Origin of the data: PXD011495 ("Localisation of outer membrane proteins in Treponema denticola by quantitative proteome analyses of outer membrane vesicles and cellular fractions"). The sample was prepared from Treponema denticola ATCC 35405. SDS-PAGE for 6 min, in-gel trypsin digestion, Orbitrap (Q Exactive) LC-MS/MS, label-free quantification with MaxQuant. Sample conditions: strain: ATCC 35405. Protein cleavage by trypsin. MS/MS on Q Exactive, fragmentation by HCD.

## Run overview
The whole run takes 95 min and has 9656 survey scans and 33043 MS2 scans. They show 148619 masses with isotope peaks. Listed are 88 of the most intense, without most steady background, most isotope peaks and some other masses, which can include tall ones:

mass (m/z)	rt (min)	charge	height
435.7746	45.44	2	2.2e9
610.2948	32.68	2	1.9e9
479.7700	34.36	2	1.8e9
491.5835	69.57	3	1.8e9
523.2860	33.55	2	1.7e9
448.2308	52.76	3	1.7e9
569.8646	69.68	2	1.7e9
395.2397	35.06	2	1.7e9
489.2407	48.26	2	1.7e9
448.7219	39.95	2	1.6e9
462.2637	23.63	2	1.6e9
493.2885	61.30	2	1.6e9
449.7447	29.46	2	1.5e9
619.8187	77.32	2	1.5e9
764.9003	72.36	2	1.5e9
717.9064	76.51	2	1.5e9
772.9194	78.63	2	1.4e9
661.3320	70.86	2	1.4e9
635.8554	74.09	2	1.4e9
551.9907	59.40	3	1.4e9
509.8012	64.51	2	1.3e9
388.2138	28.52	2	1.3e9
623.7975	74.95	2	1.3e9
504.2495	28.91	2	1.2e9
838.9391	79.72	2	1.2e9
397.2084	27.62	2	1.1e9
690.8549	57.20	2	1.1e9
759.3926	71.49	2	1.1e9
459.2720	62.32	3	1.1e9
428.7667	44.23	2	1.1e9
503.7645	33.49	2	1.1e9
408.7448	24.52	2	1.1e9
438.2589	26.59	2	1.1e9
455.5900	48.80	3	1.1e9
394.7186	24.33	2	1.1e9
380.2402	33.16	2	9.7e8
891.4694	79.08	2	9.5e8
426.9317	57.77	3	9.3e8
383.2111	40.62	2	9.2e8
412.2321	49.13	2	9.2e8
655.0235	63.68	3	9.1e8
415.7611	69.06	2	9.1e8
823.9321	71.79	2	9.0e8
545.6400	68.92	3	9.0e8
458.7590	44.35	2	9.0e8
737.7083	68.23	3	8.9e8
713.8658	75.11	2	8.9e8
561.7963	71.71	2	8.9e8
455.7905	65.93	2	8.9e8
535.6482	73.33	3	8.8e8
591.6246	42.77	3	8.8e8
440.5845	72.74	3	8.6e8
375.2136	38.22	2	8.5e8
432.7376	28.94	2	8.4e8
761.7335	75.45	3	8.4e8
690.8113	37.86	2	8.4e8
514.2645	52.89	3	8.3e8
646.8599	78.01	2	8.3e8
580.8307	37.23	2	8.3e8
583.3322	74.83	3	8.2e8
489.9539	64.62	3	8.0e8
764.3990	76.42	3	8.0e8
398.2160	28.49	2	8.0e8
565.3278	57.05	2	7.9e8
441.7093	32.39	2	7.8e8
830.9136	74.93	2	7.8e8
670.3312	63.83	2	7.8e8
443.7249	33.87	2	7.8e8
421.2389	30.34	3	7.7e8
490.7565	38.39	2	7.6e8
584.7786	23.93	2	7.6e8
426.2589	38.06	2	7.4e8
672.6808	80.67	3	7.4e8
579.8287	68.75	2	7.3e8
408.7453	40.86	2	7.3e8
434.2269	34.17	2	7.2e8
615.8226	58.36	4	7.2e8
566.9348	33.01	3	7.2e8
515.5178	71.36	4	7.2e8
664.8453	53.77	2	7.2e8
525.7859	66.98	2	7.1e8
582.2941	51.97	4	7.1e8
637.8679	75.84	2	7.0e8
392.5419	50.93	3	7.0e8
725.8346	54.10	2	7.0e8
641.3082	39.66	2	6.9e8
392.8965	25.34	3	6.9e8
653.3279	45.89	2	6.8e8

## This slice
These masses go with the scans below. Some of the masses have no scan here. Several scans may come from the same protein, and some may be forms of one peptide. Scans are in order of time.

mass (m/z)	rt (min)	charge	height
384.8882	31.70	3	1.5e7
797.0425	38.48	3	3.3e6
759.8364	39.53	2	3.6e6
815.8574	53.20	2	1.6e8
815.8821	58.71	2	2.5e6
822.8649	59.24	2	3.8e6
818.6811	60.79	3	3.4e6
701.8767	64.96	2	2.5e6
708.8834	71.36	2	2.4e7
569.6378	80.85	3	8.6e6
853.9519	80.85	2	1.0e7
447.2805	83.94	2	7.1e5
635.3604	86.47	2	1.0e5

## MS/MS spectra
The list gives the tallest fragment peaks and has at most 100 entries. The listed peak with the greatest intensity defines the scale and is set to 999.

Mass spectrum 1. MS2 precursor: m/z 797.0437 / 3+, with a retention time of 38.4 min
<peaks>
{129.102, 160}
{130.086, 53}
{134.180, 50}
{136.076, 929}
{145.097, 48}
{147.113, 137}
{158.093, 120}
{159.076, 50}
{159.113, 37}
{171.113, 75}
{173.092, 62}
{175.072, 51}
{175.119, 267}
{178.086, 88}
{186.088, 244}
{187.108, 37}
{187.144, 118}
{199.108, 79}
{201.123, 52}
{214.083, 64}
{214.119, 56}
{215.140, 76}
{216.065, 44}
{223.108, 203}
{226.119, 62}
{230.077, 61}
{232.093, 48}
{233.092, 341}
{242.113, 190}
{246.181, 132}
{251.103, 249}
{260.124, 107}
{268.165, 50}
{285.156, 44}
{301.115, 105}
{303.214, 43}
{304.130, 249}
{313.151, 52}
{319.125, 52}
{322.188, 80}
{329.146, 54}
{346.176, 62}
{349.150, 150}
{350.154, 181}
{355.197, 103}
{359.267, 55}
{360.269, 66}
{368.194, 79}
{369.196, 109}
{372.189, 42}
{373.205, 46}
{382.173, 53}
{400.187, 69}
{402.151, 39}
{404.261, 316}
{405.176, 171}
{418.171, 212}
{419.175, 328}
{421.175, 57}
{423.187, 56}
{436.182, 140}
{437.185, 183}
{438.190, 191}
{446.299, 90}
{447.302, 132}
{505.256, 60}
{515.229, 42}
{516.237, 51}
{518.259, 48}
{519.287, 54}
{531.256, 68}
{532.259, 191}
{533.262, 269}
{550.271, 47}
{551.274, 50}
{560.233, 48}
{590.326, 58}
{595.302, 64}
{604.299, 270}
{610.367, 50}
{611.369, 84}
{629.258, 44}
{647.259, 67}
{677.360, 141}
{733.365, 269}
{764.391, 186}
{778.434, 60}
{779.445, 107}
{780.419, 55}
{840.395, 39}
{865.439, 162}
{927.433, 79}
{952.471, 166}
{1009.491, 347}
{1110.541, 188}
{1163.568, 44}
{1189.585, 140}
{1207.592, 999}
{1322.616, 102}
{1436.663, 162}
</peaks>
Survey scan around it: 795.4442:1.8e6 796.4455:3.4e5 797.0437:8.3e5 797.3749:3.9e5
Best hit: YSATLSSGSVNDPTGSTSSADTKR - very high, 99%
Source protein: Conserved domain protein (TDE_1232, Q73NC3)
Fragment assignments: 1207.59 is y12 | 136.08 is imm Y | 1009.49 is y10 | 233.09 is b2-H2O | 404.26 is y3 | 604.30 is y12 2+ | 175.12 is y1 | 251.10 is b2 | 304.13 is b3-H2O | 223.11 is a2 | 242.11 is SAT-H2O internal | 1110.54 is y11 | 764.39 is y7 | 405.18 is b4-H2O | 952.47 is y9 | 865.44 is y8 | 1436.66 is y14 | 677.36 is y6 | 1189.59 is y12-H2O | 158.09 is y1-NH3 | 187.14 is TL-CO internal | 260.12 is SAT internal | 1322.62 is y13 | 199.11 is PT internal | 927.43 is y19 2+ | 215.14 is TL internal | 171.11 is PT-CO internal | 214.08 is SSG-H2O internal | 173.09 is AT internal | 230.08 is ND internal | 590.33 is y5 | 214.12 is VN internal | 423.19 is b4 | 519.29 is y4 | 329.15 is VND internal | 319.13 is SSGS internal | 201.12 is LS internal | 175.07 is SS internal | 159.08 is SA internal | 518.26 is b5-H2O | 232.09 is SSG internal | 145.10 is AT-CO internal | 373.21 is SATL internal | 303.21 is y2 | 840.40 is y17 2+ | 159.11 is SV-CO internal | 187.11 is SV internal

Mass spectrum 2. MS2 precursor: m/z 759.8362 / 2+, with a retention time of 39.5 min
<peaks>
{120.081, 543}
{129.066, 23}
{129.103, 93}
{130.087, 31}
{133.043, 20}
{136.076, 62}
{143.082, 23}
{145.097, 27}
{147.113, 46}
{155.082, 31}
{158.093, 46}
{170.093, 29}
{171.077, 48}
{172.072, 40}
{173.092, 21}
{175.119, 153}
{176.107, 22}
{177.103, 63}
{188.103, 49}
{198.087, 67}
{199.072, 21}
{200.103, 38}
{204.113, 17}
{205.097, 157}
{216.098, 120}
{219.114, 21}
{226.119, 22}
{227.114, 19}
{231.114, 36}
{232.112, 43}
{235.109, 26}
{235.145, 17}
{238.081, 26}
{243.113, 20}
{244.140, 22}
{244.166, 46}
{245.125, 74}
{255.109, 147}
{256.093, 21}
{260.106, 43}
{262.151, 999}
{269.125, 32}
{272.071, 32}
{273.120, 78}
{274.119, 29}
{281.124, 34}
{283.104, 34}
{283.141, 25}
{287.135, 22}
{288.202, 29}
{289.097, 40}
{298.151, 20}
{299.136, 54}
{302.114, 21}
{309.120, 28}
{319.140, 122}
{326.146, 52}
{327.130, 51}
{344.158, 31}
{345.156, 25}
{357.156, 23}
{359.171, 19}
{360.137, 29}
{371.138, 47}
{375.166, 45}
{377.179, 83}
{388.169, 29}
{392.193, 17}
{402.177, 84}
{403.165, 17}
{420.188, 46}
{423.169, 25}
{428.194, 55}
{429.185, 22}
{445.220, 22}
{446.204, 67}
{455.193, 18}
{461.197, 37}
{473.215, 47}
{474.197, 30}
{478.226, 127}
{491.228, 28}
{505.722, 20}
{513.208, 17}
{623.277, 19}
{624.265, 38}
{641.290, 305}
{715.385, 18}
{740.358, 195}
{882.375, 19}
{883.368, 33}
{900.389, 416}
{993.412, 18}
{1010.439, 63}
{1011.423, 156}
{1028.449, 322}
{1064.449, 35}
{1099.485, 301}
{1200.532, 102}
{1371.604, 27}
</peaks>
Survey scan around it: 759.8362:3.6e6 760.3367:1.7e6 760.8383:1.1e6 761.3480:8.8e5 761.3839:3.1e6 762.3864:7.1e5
Best hit: FGNTAQC(+57.02)VYTDSR - very high, 99%
Source protein: Conserved domain protein (TDE_1232, Q73NC3)
Fragment assignments: 262.15 is y2 | 120.08 is imm F | 900.39 is y7 | 1028.45 is y8 | 641.29 is y5 | 1099.49 is y9 | 740.36 is y6 | 205.10 is b2 | 1011.42 is y8-NH3 | 175.12 is y1 | 255.11 is GNT-H2O internal | 478.23 is y4 | 319.14 is b3 | 216.10 is NT internal | 1200.53 is y10 | 402.18 is b4-H2O | 377.18 is y3 | 273.12 is GNT internal | 245.13 is y2-NH3 | 198.09 is NT-H2O internal | 1010.44 is y8-H2O | 177.10 is a2 | 136.08 is imm Y | 188.10 is NT-CO internal | 473.22 is b5-H2O | 420.19 is b4 | 158.09 is y1-NH3 | 260.11 is C(+57.02)V internal | 232.11 is C(+57.02)V-CO internal | 289.10 is QC(+57.02) internal | 172.07 is GN internal | 200.10 is AQ internal | 624.27 is y5-NH3 | 461.20 is y4-NH3 | 883.37 is y7-NH3 | 269.13 is NTA-H2O internal | 344.16 is GNTA internal | 155.08 is TA-H2O internal | 474.20 is b5-NH3 | 360.14 is AQC(+57.02) internal | 491.23 is b5 | 1371.60 is y12 | 145.10 is TA-CO internal | 423.17 is C(+57.02)VY internal | 244.14 is y2-H2O | 287.14 is NTA internal | 173.09 is TA internal | 302.11 is b3-NH3 | 133.04 is imm C(cam) | 505.72 is y8-H2O 2+ | 882.38 is y7-H2O | 359.17 is y3-H2O | 623.28 is y5-H2O | 392.19 is a4 | 403.17 is b4-NH3

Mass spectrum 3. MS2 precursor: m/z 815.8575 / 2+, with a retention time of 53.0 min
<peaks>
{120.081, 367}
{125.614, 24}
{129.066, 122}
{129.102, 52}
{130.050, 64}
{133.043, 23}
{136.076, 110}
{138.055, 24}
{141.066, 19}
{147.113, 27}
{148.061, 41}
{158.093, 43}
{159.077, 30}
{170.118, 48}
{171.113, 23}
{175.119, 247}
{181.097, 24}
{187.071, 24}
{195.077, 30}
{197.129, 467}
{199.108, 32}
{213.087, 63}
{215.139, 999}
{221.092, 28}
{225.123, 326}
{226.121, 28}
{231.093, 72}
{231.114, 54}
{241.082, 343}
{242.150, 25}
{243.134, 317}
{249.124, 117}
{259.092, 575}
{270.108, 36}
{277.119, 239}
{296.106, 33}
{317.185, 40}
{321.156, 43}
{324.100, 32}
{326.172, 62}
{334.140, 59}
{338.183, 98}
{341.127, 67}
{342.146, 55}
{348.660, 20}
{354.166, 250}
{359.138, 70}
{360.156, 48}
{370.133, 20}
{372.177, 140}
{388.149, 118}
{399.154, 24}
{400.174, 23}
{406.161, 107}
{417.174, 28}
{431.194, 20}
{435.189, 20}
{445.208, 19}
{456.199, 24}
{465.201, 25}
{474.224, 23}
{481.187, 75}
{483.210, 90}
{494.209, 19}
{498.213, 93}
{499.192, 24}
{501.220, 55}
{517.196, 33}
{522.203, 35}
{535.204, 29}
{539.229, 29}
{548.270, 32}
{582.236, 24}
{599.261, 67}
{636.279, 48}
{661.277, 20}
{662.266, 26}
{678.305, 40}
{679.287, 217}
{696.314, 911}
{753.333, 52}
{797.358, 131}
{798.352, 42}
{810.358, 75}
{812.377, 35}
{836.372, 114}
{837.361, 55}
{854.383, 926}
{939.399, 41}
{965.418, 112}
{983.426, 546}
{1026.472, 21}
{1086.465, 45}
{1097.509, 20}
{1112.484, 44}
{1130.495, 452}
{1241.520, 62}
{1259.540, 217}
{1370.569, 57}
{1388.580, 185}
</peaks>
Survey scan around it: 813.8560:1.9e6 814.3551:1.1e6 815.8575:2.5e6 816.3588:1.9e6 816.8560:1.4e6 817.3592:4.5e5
Best hit: EIEEFEGTPTC(+57.02)YR - very high, 99%
Source protein: Outer membrane hemin-binding protein A (TDE_2056, Q73L10)
Fragment assignments: 215.14 is a2 | 854.38 is y7 | 696.31 is y5 | 259.09 is EE internal | 983.43 is y8 | 1130.50 is y9 | 120.08 is imm F | 241.08 is EE-H2O internal | 225.12 is b2-H2O | 243.13 is b2 | 354.17 is b3-H2O | 175.12 is y1 | 277.12 is EF internal | 1259.54 is y10 | 679.29 is y5-NH3 | 1388.58 is y11 | 372.18 is b3 | 797.36 is y6 | 388.15 is EEF-H2O internal | 249.12 is EF-CO internal | 836.37 is y7-H2O | 965.42 is y8-H2O | 136.08 is imm Y | 406.16 is EEF internal | 338.18 is y2 | 498.21 is y3 | 483.21 is b4-H2O | 481.19 is y3-NH3 | 359.14 is PTC(+57.02) internal | 341.13 is PTC(+57.02)-H2O internal | 599.26 is y4 | 1241.52 is y10-H2O | 334.14 is FEG internal | 1370.57 is y11-H2O | 501.22 is b4 | 837.36 is y7-NH3 | 1112.48 is y9-H2O | 321.16 is y2-NH3 | 158.09 is y1-NH3 | 678.31 is y5-H2O | 522.20 is PTC(+57.02)Y internal | 296.11 is C(+57.02)Y-CO internal | 324.10 is C(+57.02)Y internal | 199.11 is TP internal | 159.08 is GT internal | 535.20 is EEFE internal | 181.10 is TP-H2O internal | 582.24 is y4-NH3 | 187.07 is EG internal | 133.04 is imm C(cam) | 171.11 is TP-CO internal | 435.19 is FEGT internal | 141.07 is GT-H2O internal

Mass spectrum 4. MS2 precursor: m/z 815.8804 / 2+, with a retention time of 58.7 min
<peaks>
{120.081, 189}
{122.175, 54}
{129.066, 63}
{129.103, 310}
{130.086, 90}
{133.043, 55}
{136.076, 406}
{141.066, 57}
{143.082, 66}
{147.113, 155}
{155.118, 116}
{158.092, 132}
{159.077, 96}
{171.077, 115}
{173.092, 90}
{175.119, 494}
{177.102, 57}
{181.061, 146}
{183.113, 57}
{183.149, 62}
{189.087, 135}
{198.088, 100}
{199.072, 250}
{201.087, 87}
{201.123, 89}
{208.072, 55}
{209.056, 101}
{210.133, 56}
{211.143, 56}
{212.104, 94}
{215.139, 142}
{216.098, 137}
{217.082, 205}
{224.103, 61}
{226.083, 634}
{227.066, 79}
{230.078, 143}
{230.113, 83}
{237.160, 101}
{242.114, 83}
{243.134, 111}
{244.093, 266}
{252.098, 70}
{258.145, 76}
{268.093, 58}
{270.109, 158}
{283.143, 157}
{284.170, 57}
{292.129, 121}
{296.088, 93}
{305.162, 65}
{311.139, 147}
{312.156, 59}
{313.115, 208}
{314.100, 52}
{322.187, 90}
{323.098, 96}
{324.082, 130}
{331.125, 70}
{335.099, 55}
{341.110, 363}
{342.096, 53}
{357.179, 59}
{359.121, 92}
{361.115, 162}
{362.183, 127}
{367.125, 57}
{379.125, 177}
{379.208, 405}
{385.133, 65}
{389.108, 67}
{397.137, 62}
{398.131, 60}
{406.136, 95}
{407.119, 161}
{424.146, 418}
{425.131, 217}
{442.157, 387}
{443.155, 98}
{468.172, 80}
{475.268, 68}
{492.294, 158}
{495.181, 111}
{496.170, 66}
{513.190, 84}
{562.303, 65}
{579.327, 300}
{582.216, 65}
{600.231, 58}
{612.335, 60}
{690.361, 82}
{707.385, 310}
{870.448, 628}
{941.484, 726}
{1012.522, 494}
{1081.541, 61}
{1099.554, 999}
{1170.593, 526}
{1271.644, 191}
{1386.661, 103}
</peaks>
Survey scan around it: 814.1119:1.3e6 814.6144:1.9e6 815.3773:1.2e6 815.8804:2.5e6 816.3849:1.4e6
Best hit: ENDTASAAYQSIGFR as its M+1 isotope - very high, 99%
Source protein: Conserved domain protein (TDE_1232, Q73NC3)
Fragment assignments: 1099.55 is y10 | 941.48 is y8 | 226.08 is b2-H2O | 870.45 is y7 | 1170.59 is y11 | 175.12 is y1 | 1012.52 is y9 | 136.08 is imm Y | 379.21 is y3 | 442.16 is b4-H2O | 341.11 is b3-H2O | 707.39 is y6 | 579.33 is y5 | 244.09 is b2 | 199.07 is DT-H2O internal | 217.08 is DT internal | 1271.64 is y12 | 120.08 is imm F | 492.29 is y4 | 230.08 is ND internal | 216.10 is a2 | 189.09 is DT-CO internal | 158.09 is y1-NH3 | 362.18 is y3-NH3 | 292.13 is YQ internal | 1386.66 is y13 | 159.08 is AS internal | 212.10 is ASA-H2O internal | 359.12 is b3 | 173.09 is TA internal | 322.19 is y2 | 201.12 is SI internal | 513.19 is b5-H2O | 230.11 is ASA internal | 690.36 is y6-NH3 | 227.07 is b2-NH3 | 258.15 is SIG internal | 331.13 is a3 | 475.27 is y4-NH3 | 143.08 is AA internal | 562.30 is y5-NH3 | 305.16 is y2-NH3 | 1081.54 is y10-H2O | 600.23 is b6-H2O | 183.11 is SI-H2O internal | 141.07 is AS-H2O internal | 342.10 is b3-NH3

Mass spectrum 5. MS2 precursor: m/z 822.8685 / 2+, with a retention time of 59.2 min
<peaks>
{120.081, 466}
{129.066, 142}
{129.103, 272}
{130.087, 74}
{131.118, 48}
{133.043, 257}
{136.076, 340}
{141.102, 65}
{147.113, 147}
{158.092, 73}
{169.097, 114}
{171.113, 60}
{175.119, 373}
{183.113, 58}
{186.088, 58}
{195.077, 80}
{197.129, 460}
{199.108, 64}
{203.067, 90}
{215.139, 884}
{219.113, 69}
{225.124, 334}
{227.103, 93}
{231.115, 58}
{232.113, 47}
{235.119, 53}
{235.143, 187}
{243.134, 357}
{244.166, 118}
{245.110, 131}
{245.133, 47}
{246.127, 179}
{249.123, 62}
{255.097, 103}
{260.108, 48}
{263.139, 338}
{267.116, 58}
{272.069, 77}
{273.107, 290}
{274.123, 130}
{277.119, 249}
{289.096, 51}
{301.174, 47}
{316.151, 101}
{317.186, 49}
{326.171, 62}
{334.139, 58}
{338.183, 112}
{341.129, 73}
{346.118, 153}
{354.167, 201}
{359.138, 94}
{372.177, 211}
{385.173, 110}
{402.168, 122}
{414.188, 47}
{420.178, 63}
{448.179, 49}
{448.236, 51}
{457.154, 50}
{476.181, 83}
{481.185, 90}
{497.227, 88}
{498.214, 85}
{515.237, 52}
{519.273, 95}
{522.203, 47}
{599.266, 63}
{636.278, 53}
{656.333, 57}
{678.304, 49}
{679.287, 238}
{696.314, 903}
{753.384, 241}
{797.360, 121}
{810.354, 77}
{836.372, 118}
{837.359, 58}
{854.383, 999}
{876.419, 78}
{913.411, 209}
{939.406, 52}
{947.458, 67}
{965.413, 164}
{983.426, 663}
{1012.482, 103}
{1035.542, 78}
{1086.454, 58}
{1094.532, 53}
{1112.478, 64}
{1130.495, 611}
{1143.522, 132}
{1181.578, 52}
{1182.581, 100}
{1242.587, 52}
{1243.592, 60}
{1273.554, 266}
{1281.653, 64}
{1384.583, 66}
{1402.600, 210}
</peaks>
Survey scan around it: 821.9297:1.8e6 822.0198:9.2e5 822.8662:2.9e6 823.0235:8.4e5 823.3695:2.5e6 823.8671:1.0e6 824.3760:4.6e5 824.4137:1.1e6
Compared with scan 3, this peptide measures about 14.02 Da heavier. Shared peaks include that scan's y2, y3, y4, y5, y6, y7, y8 and y9. Moved by the same mass: that scan's b4 to 515.24, y10 to 1273.55, y11 to 1402.60.
Best hit: EIEE(+14.02)FEGTPTC(+57.02)YR - high, 90%
Source protein: Outer membrane hemin-binding protein A (TDE_2056, Q73L10)
Fragment assignments: 854.38 is y7 | 696.31 is y5 | 215.14 is a2 | 983.43 is y8 | 1130.50 is y9 | 120.08 is imm F | 175.12 is y1 | 243.13 is b2 | 136.08 is imm Y | 225.12 is b2-H2O | 273.11 is EE(+14.02) internal | 1273.55 is y10 | 133.04 is imm C(cam) | 277.12 is FE internal | 679.29 is y5-NH3 | 372.18 is b3 | 1402.60 is y11 | 354.17 is b3-H2O | 965.41 is y8-H2O | 402.17 is EE(+14.02)F-H2O internal | 797.36 is y6 | 836.37 is y7-H2O | 338.18 is y2 | 385.17 is EGTP internal | 255.10 is EE(+14.02)-H2O internal | 359.14 is PTC(+57.02) internal | 481.19 is y3-NH3 | 497.23 is b4-H2O | 498.21 is y3 | 341.13 is PTC(+57.02)-H2O internal | 158.09 is y1-NH3 | 1384.58 is y11-H2O | 1112.48 is y9-H2O | 199.11 is TP internal | 599.27 is y4 | 420.18 is EE(+14.02)F internal | 249.12 is FE-CO internal | 171.11 is TP-CO internal | 837.36 is y7-NH3 | 334.14 is FEG internal | 515.24 is b4 | 678.30 is y5-H2O | 522.20 is PTC(+57.02)Y internal

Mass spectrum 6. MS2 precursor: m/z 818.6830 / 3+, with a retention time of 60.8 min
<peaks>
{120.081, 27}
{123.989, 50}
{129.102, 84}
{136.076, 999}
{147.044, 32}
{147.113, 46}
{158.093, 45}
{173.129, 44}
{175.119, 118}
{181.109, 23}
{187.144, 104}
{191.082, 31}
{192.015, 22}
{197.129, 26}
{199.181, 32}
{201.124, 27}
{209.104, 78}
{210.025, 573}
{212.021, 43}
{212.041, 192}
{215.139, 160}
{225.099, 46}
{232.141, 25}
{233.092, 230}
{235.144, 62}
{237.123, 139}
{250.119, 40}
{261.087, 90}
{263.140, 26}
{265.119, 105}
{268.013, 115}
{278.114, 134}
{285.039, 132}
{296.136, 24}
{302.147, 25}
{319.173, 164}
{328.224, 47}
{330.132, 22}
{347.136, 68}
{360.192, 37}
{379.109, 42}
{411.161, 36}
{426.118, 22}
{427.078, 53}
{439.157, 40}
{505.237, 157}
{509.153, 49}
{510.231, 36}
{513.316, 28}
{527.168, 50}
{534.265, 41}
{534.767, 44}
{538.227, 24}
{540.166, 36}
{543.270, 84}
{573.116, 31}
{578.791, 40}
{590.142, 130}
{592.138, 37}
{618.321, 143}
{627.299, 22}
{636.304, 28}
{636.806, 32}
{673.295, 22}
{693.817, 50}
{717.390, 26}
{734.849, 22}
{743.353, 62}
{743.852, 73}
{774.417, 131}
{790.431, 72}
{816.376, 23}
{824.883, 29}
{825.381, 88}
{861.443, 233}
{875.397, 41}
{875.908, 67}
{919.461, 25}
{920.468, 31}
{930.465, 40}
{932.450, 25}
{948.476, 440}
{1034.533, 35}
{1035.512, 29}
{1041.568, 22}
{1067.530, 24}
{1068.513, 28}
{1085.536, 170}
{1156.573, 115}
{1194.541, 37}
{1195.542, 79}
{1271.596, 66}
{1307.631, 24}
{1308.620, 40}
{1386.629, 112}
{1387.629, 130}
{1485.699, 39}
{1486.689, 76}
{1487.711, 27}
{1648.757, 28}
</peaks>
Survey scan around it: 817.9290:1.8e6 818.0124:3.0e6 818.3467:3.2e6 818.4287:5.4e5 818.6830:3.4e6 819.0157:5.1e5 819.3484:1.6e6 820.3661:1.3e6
Best hit: unknown

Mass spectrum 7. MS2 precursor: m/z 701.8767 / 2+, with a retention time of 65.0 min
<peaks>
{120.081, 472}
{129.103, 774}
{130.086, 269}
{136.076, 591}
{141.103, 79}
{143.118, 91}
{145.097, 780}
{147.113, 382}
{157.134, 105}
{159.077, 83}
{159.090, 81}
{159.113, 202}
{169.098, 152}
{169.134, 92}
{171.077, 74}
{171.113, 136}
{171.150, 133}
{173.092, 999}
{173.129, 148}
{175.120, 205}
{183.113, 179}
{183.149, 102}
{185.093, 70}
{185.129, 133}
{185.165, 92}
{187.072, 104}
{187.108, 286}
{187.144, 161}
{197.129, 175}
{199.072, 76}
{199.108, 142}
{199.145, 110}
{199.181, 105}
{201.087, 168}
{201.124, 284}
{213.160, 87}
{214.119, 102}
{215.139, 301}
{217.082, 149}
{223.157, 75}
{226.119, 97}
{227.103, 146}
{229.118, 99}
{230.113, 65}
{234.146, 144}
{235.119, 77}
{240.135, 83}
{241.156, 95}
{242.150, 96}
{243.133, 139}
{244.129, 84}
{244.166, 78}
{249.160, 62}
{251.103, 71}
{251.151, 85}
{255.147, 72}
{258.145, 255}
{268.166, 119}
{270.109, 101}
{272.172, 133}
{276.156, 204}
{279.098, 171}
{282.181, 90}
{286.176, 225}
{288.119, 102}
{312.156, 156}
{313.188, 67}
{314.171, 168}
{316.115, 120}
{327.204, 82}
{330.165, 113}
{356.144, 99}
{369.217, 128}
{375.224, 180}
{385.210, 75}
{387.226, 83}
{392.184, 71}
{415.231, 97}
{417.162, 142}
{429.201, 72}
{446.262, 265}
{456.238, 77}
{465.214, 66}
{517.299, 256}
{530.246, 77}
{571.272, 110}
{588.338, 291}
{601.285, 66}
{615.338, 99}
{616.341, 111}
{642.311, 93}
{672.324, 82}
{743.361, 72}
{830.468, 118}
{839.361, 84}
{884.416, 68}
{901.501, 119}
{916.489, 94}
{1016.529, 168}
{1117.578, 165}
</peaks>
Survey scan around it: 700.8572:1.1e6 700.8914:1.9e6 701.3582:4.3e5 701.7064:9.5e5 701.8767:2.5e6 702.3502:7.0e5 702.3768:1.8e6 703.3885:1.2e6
Best hit: TALTDAEIAAAVEK - very high, 99%
Source protein: Outer membrane hemin-binding protein A (TDE_2056, Q73L10)
Fragment assignments: 173.09 is b2 | 145.10 is a2 | 129.10 is y1-H2O | 147.11 is y1 | 588.34 is y6 | 130.09 is y1-NH3 | 446.26 is y4 | 517.30 is y5 | 258.15 is y2-H2O | 286.18 is b3 | 276.16 is y2 | 375.22 is y3 | 1016.53 is y10 | 314.17 is AEI internal | 1117.58 is y11 | 312.16 is LTD-H2O internal | 417.16 is TDAE internal | 369.22 is b4-H2O | 316.12 is DAE internal | 901.50 is y9 | 268.17 is b3-H2O | 830.47 is y8 | 330.17 is LTD internal | 288.12 is TDA internal | 214.12 is AAA internal | 270.11 is TDA-H2O internal | 242.15 is AAV internal | 387.23 is b4 | 327.20 is IAAA internal | 385.21 is AEIA internal | 429.20 is DAEI internal | 313.19 is AAAV internal

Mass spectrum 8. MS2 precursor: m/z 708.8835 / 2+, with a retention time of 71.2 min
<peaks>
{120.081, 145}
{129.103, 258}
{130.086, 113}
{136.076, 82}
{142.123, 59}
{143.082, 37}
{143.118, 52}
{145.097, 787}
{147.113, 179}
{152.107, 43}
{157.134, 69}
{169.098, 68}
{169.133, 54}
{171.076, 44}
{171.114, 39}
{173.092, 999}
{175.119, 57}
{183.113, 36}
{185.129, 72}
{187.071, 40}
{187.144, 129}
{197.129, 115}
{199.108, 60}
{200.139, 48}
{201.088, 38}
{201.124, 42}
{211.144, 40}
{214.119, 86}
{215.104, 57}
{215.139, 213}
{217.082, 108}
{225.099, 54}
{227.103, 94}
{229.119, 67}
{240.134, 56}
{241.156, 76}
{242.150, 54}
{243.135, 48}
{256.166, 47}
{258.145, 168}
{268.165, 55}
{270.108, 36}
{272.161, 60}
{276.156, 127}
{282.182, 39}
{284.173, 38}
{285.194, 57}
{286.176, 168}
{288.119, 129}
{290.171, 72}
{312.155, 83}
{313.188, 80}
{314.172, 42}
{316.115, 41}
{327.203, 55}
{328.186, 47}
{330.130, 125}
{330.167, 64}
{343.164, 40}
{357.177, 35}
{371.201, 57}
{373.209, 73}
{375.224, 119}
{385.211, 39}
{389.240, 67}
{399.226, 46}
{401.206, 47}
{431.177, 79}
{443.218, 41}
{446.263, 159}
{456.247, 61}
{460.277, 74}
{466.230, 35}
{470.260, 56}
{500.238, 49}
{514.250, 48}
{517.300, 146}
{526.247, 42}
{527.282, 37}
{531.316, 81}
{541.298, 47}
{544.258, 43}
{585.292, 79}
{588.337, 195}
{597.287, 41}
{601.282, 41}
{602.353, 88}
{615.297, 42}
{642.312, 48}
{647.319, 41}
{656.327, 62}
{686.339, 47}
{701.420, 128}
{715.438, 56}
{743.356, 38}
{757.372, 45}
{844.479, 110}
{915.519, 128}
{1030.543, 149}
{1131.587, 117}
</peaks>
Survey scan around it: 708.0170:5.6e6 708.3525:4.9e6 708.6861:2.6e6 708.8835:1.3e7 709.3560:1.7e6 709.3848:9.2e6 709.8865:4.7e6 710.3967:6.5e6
Against scan 7, the neutral mass is about 14.01 Da heavier. The peaks in common include that scan's b2, b3, y1, y2, y3, y4, y5 and y6. Moved by the same mass: that scan's y8 to 844.48, y9 to 915.52, y10 to 1030.54, y11 to 1131.59.
Best hit: TALTDAE(+14.02)IAAAVEK - high, 85%; alternatively something else - very low, 15%
Source protein: Outer membrane hemin-binding protein A (TDE_2056, Q73L10)
Fragment assignments: 173.09 is b2 | 145.10 is a2 | 129.10 is y1-H2O | 215.14 is LT internal | 588.34 is y6 | 147.11 is y1 | 286.18 is b3 | 258.15 is y2-H2O | 446.26 is y4 | 1030.54 is y10 | 517.30 is y5 | 187.14 is LT-CO internal | 288.12 is TDA internal | 915.52 is y9 | 701.42 is y7 | 276.16 is y2 | 330.13 is DAE(+14.02) internal | 375.22 is y3 | 1131.59 is y11 | 197.13 is LT-H2O internal | 130.09 is y1-NH3 | 844.48 is y8 | 217.08 is TD internal | 214.12 is AAA internal | 312.16 is LTD-H2O internal | 313.19 is AAAV internal | 431.18 is TDAE(+14.02) internal | 185.13 is AL internal | 157.13 is AL-CO internal | 229.12 is VE internal | 330.17 is LTD internal | 215.10 is AE(+14.02) internal | 327.20 is IAAA internal | 268.17 is b3-H2O | 242.15 is AAV internal | 143.12 is AV-CO internal | 401.21 is ALTD internal | 328.19 is AE(+14.02)I internal | 256.17 is IAA internal | 399.23 is AE(+14.02)IA internal | 201.12 is VE-CO internal | 187.07 is DA internal | 171.11 is AV internal | 143.08 is AA internal | 270.11 is TDA-H2O internal

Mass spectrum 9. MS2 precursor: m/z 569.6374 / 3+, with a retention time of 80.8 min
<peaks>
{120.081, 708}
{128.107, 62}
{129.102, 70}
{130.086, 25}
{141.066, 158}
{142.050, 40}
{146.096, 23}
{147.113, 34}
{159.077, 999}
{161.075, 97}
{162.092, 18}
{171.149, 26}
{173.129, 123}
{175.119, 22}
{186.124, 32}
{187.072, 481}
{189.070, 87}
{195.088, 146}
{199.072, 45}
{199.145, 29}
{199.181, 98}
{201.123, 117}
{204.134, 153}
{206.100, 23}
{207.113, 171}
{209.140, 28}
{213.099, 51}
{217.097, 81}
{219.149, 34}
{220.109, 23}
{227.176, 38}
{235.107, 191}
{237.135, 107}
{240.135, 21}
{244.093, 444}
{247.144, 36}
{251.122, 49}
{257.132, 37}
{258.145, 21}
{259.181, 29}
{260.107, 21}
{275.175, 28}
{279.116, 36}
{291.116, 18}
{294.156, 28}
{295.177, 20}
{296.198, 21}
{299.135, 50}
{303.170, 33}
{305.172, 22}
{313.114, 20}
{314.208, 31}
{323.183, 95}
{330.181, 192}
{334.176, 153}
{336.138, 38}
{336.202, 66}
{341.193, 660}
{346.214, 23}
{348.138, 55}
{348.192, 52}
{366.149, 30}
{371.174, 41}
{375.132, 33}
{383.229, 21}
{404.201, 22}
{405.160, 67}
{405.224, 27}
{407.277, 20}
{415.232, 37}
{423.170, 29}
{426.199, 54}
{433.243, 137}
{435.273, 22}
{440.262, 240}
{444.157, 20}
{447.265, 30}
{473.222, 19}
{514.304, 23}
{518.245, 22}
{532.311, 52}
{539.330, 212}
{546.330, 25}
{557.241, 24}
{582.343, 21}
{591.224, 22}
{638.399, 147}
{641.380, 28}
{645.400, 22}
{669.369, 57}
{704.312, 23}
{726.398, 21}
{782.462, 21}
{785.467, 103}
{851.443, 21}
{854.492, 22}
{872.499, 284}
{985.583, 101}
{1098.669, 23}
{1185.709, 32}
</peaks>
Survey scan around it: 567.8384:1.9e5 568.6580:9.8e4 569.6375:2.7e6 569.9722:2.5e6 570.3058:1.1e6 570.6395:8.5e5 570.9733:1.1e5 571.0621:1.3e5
Best hit: DAGMFSLISFVVVHGK - very high, 99%
Source protein: Outer membrane hemin-binding protein A (TDE_2056, Q73L10)
Fragment assignments: 159.08 is a2 | 120.08 is imm F | 341.19 is y3 | 187.07 is b2 | 244.09 is b3 | 872.50 is y8 | 440.26 is y4 | 539.33 is y5 | 330.18 is FSL-H2O internal | 235.11 is FS internal | 207.11 is FS-CO internal | 334.18 is SFV internal | 204.13 is y2 | 638.40 is y6 | 195.09 is HG internal | 433.24 is SFVV internal | 173.13 is SL-CO internal | 201.12 is SL internal | 237.14 is VH internal | 785.47 is y7 | 985.58 is y9 | 199.18 is LI-CO internal | 161.08 is GM-CO internal | 323.18 is y3-H2O | 189.07 is GM internal | 217.10 is FS-H2O internal | 129.10 is y1-H2O | 336.20 is VVH internal | 348.14 is MFS-H2O internal | 348.19 is FSL internal | 251.12 is MF-CO internal | 336.14 is GMF internal | 227.18 is LI internal | 279.12 is MF internal | 247.14 is FV internal | 147.11 is y1 | 219.15 is FV-CO internal | 375.13 is b4 | 1185.71 is y11 | 186.12 is y2-H2O | 314.21 is SLI internal | 366.15 is MFS internal | 199.15 is VV internal | 423.17 is GMFS internal | 209.14 is VH-CO internal | 294.16 is VHG internal | 171.15 is VV-CO internal | 130.09 is y1-NH3 | 346.21 is FVV internal | 1098.67 is y10 | 704.31 is b7-H2O | 435.27 is VVVH internal | 854.49 is y8-H2O | 591.22 is b6-H2O | 296.20 is SLI-H2O internal | 260.11 is AGM internal

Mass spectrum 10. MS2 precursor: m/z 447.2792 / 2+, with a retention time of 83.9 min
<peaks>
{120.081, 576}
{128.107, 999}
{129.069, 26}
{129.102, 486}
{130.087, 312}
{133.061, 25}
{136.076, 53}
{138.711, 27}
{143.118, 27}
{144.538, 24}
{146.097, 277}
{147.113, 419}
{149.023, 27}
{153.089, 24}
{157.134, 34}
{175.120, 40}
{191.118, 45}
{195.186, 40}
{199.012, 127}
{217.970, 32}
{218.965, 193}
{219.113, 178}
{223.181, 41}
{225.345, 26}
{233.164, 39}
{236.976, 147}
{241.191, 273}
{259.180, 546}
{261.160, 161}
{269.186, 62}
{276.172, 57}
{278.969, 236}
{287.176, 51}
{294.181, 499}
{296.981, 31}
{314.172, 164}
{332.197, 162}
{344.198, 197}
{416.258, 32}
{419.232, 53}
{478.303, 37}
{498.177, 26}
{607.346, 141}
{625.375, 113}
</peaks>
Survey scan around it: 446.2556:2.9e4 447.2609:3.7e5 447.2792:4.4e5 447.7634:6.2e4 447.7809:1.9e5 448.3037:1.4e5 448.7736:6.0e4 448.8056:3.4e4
Best hit: not identified

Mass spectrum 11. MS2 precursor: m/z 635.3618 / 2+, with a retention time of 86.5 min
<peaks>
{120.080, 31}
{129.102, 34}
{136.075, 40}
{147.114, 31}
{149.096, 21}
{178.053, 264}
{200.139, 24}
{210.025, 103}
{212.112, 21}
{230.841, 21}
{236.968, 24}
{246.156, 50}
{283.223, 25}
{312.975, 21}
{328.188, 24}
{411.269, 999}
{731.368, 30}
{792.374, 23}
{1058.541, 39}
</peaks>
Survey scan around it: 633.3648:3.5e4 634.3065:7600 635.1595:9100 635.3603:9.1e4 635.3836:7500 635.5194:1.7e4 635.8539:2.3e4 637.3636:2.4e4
Best hit: none found

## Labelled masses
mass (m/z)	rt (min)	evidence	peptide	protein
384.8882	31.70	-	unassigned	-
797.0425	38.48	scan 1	YSATLSSGSVNDPTGSTSSADTKR	Conserved domain protein (Q73NC3)
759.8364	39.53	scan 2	FGNTAQC(+57.02)VYTDSR	Conserved domain protein (Q73NC3)
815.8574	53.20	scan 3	EIEEFEGTPTC(+57.02)YR	Outer membrane hemin-binding protein A (Q73L10)
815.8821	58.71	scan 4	ENDTASAAYQSIGFR as its M+1 isotope	Conserved domain protein (Q73NC3)
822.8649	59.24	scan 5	EIEE(+14.02)FEGTPTC(+57.02)YR	Outer membrane hemin-binding protein A (Q73L10)
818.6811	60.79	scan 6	unassigned	-
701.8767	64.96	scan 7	TALTDAEIAAAVEK	Outer membrane hemin-binding protein A (Q73L10)
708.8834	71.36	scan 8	TALTDAE(+14.02)IAAAVEK	Outer membrane hemin-binding protein A (Q73L10)
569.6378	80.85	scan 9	DAGMFSLISFVVVHGK	Outer membrane hemin-binding protein A (Q73L10)
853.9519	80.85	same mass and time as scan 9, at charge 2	DAGMFSLISFVVVHGK	Outer membrane hemin-binding protein A (Q73L10)
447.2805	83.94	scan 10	unassigned	-
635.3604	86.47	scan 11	unassigned	-

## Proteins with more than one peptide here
- Scans 1, 2 and 4: 3 peptides of Conserved domain protein (TDE_1232, Q73NC3). These scans cover residues 336-348, 493-516 and 540-554 of its 559 residues.
- Scans 3, 5, 7, 8 and 9: 3 peptides of Outer membrane hemin-binding protein A (TDE_2056, Q73L10). These scans cover residues 332-347 and 363-389 of its 403 residues.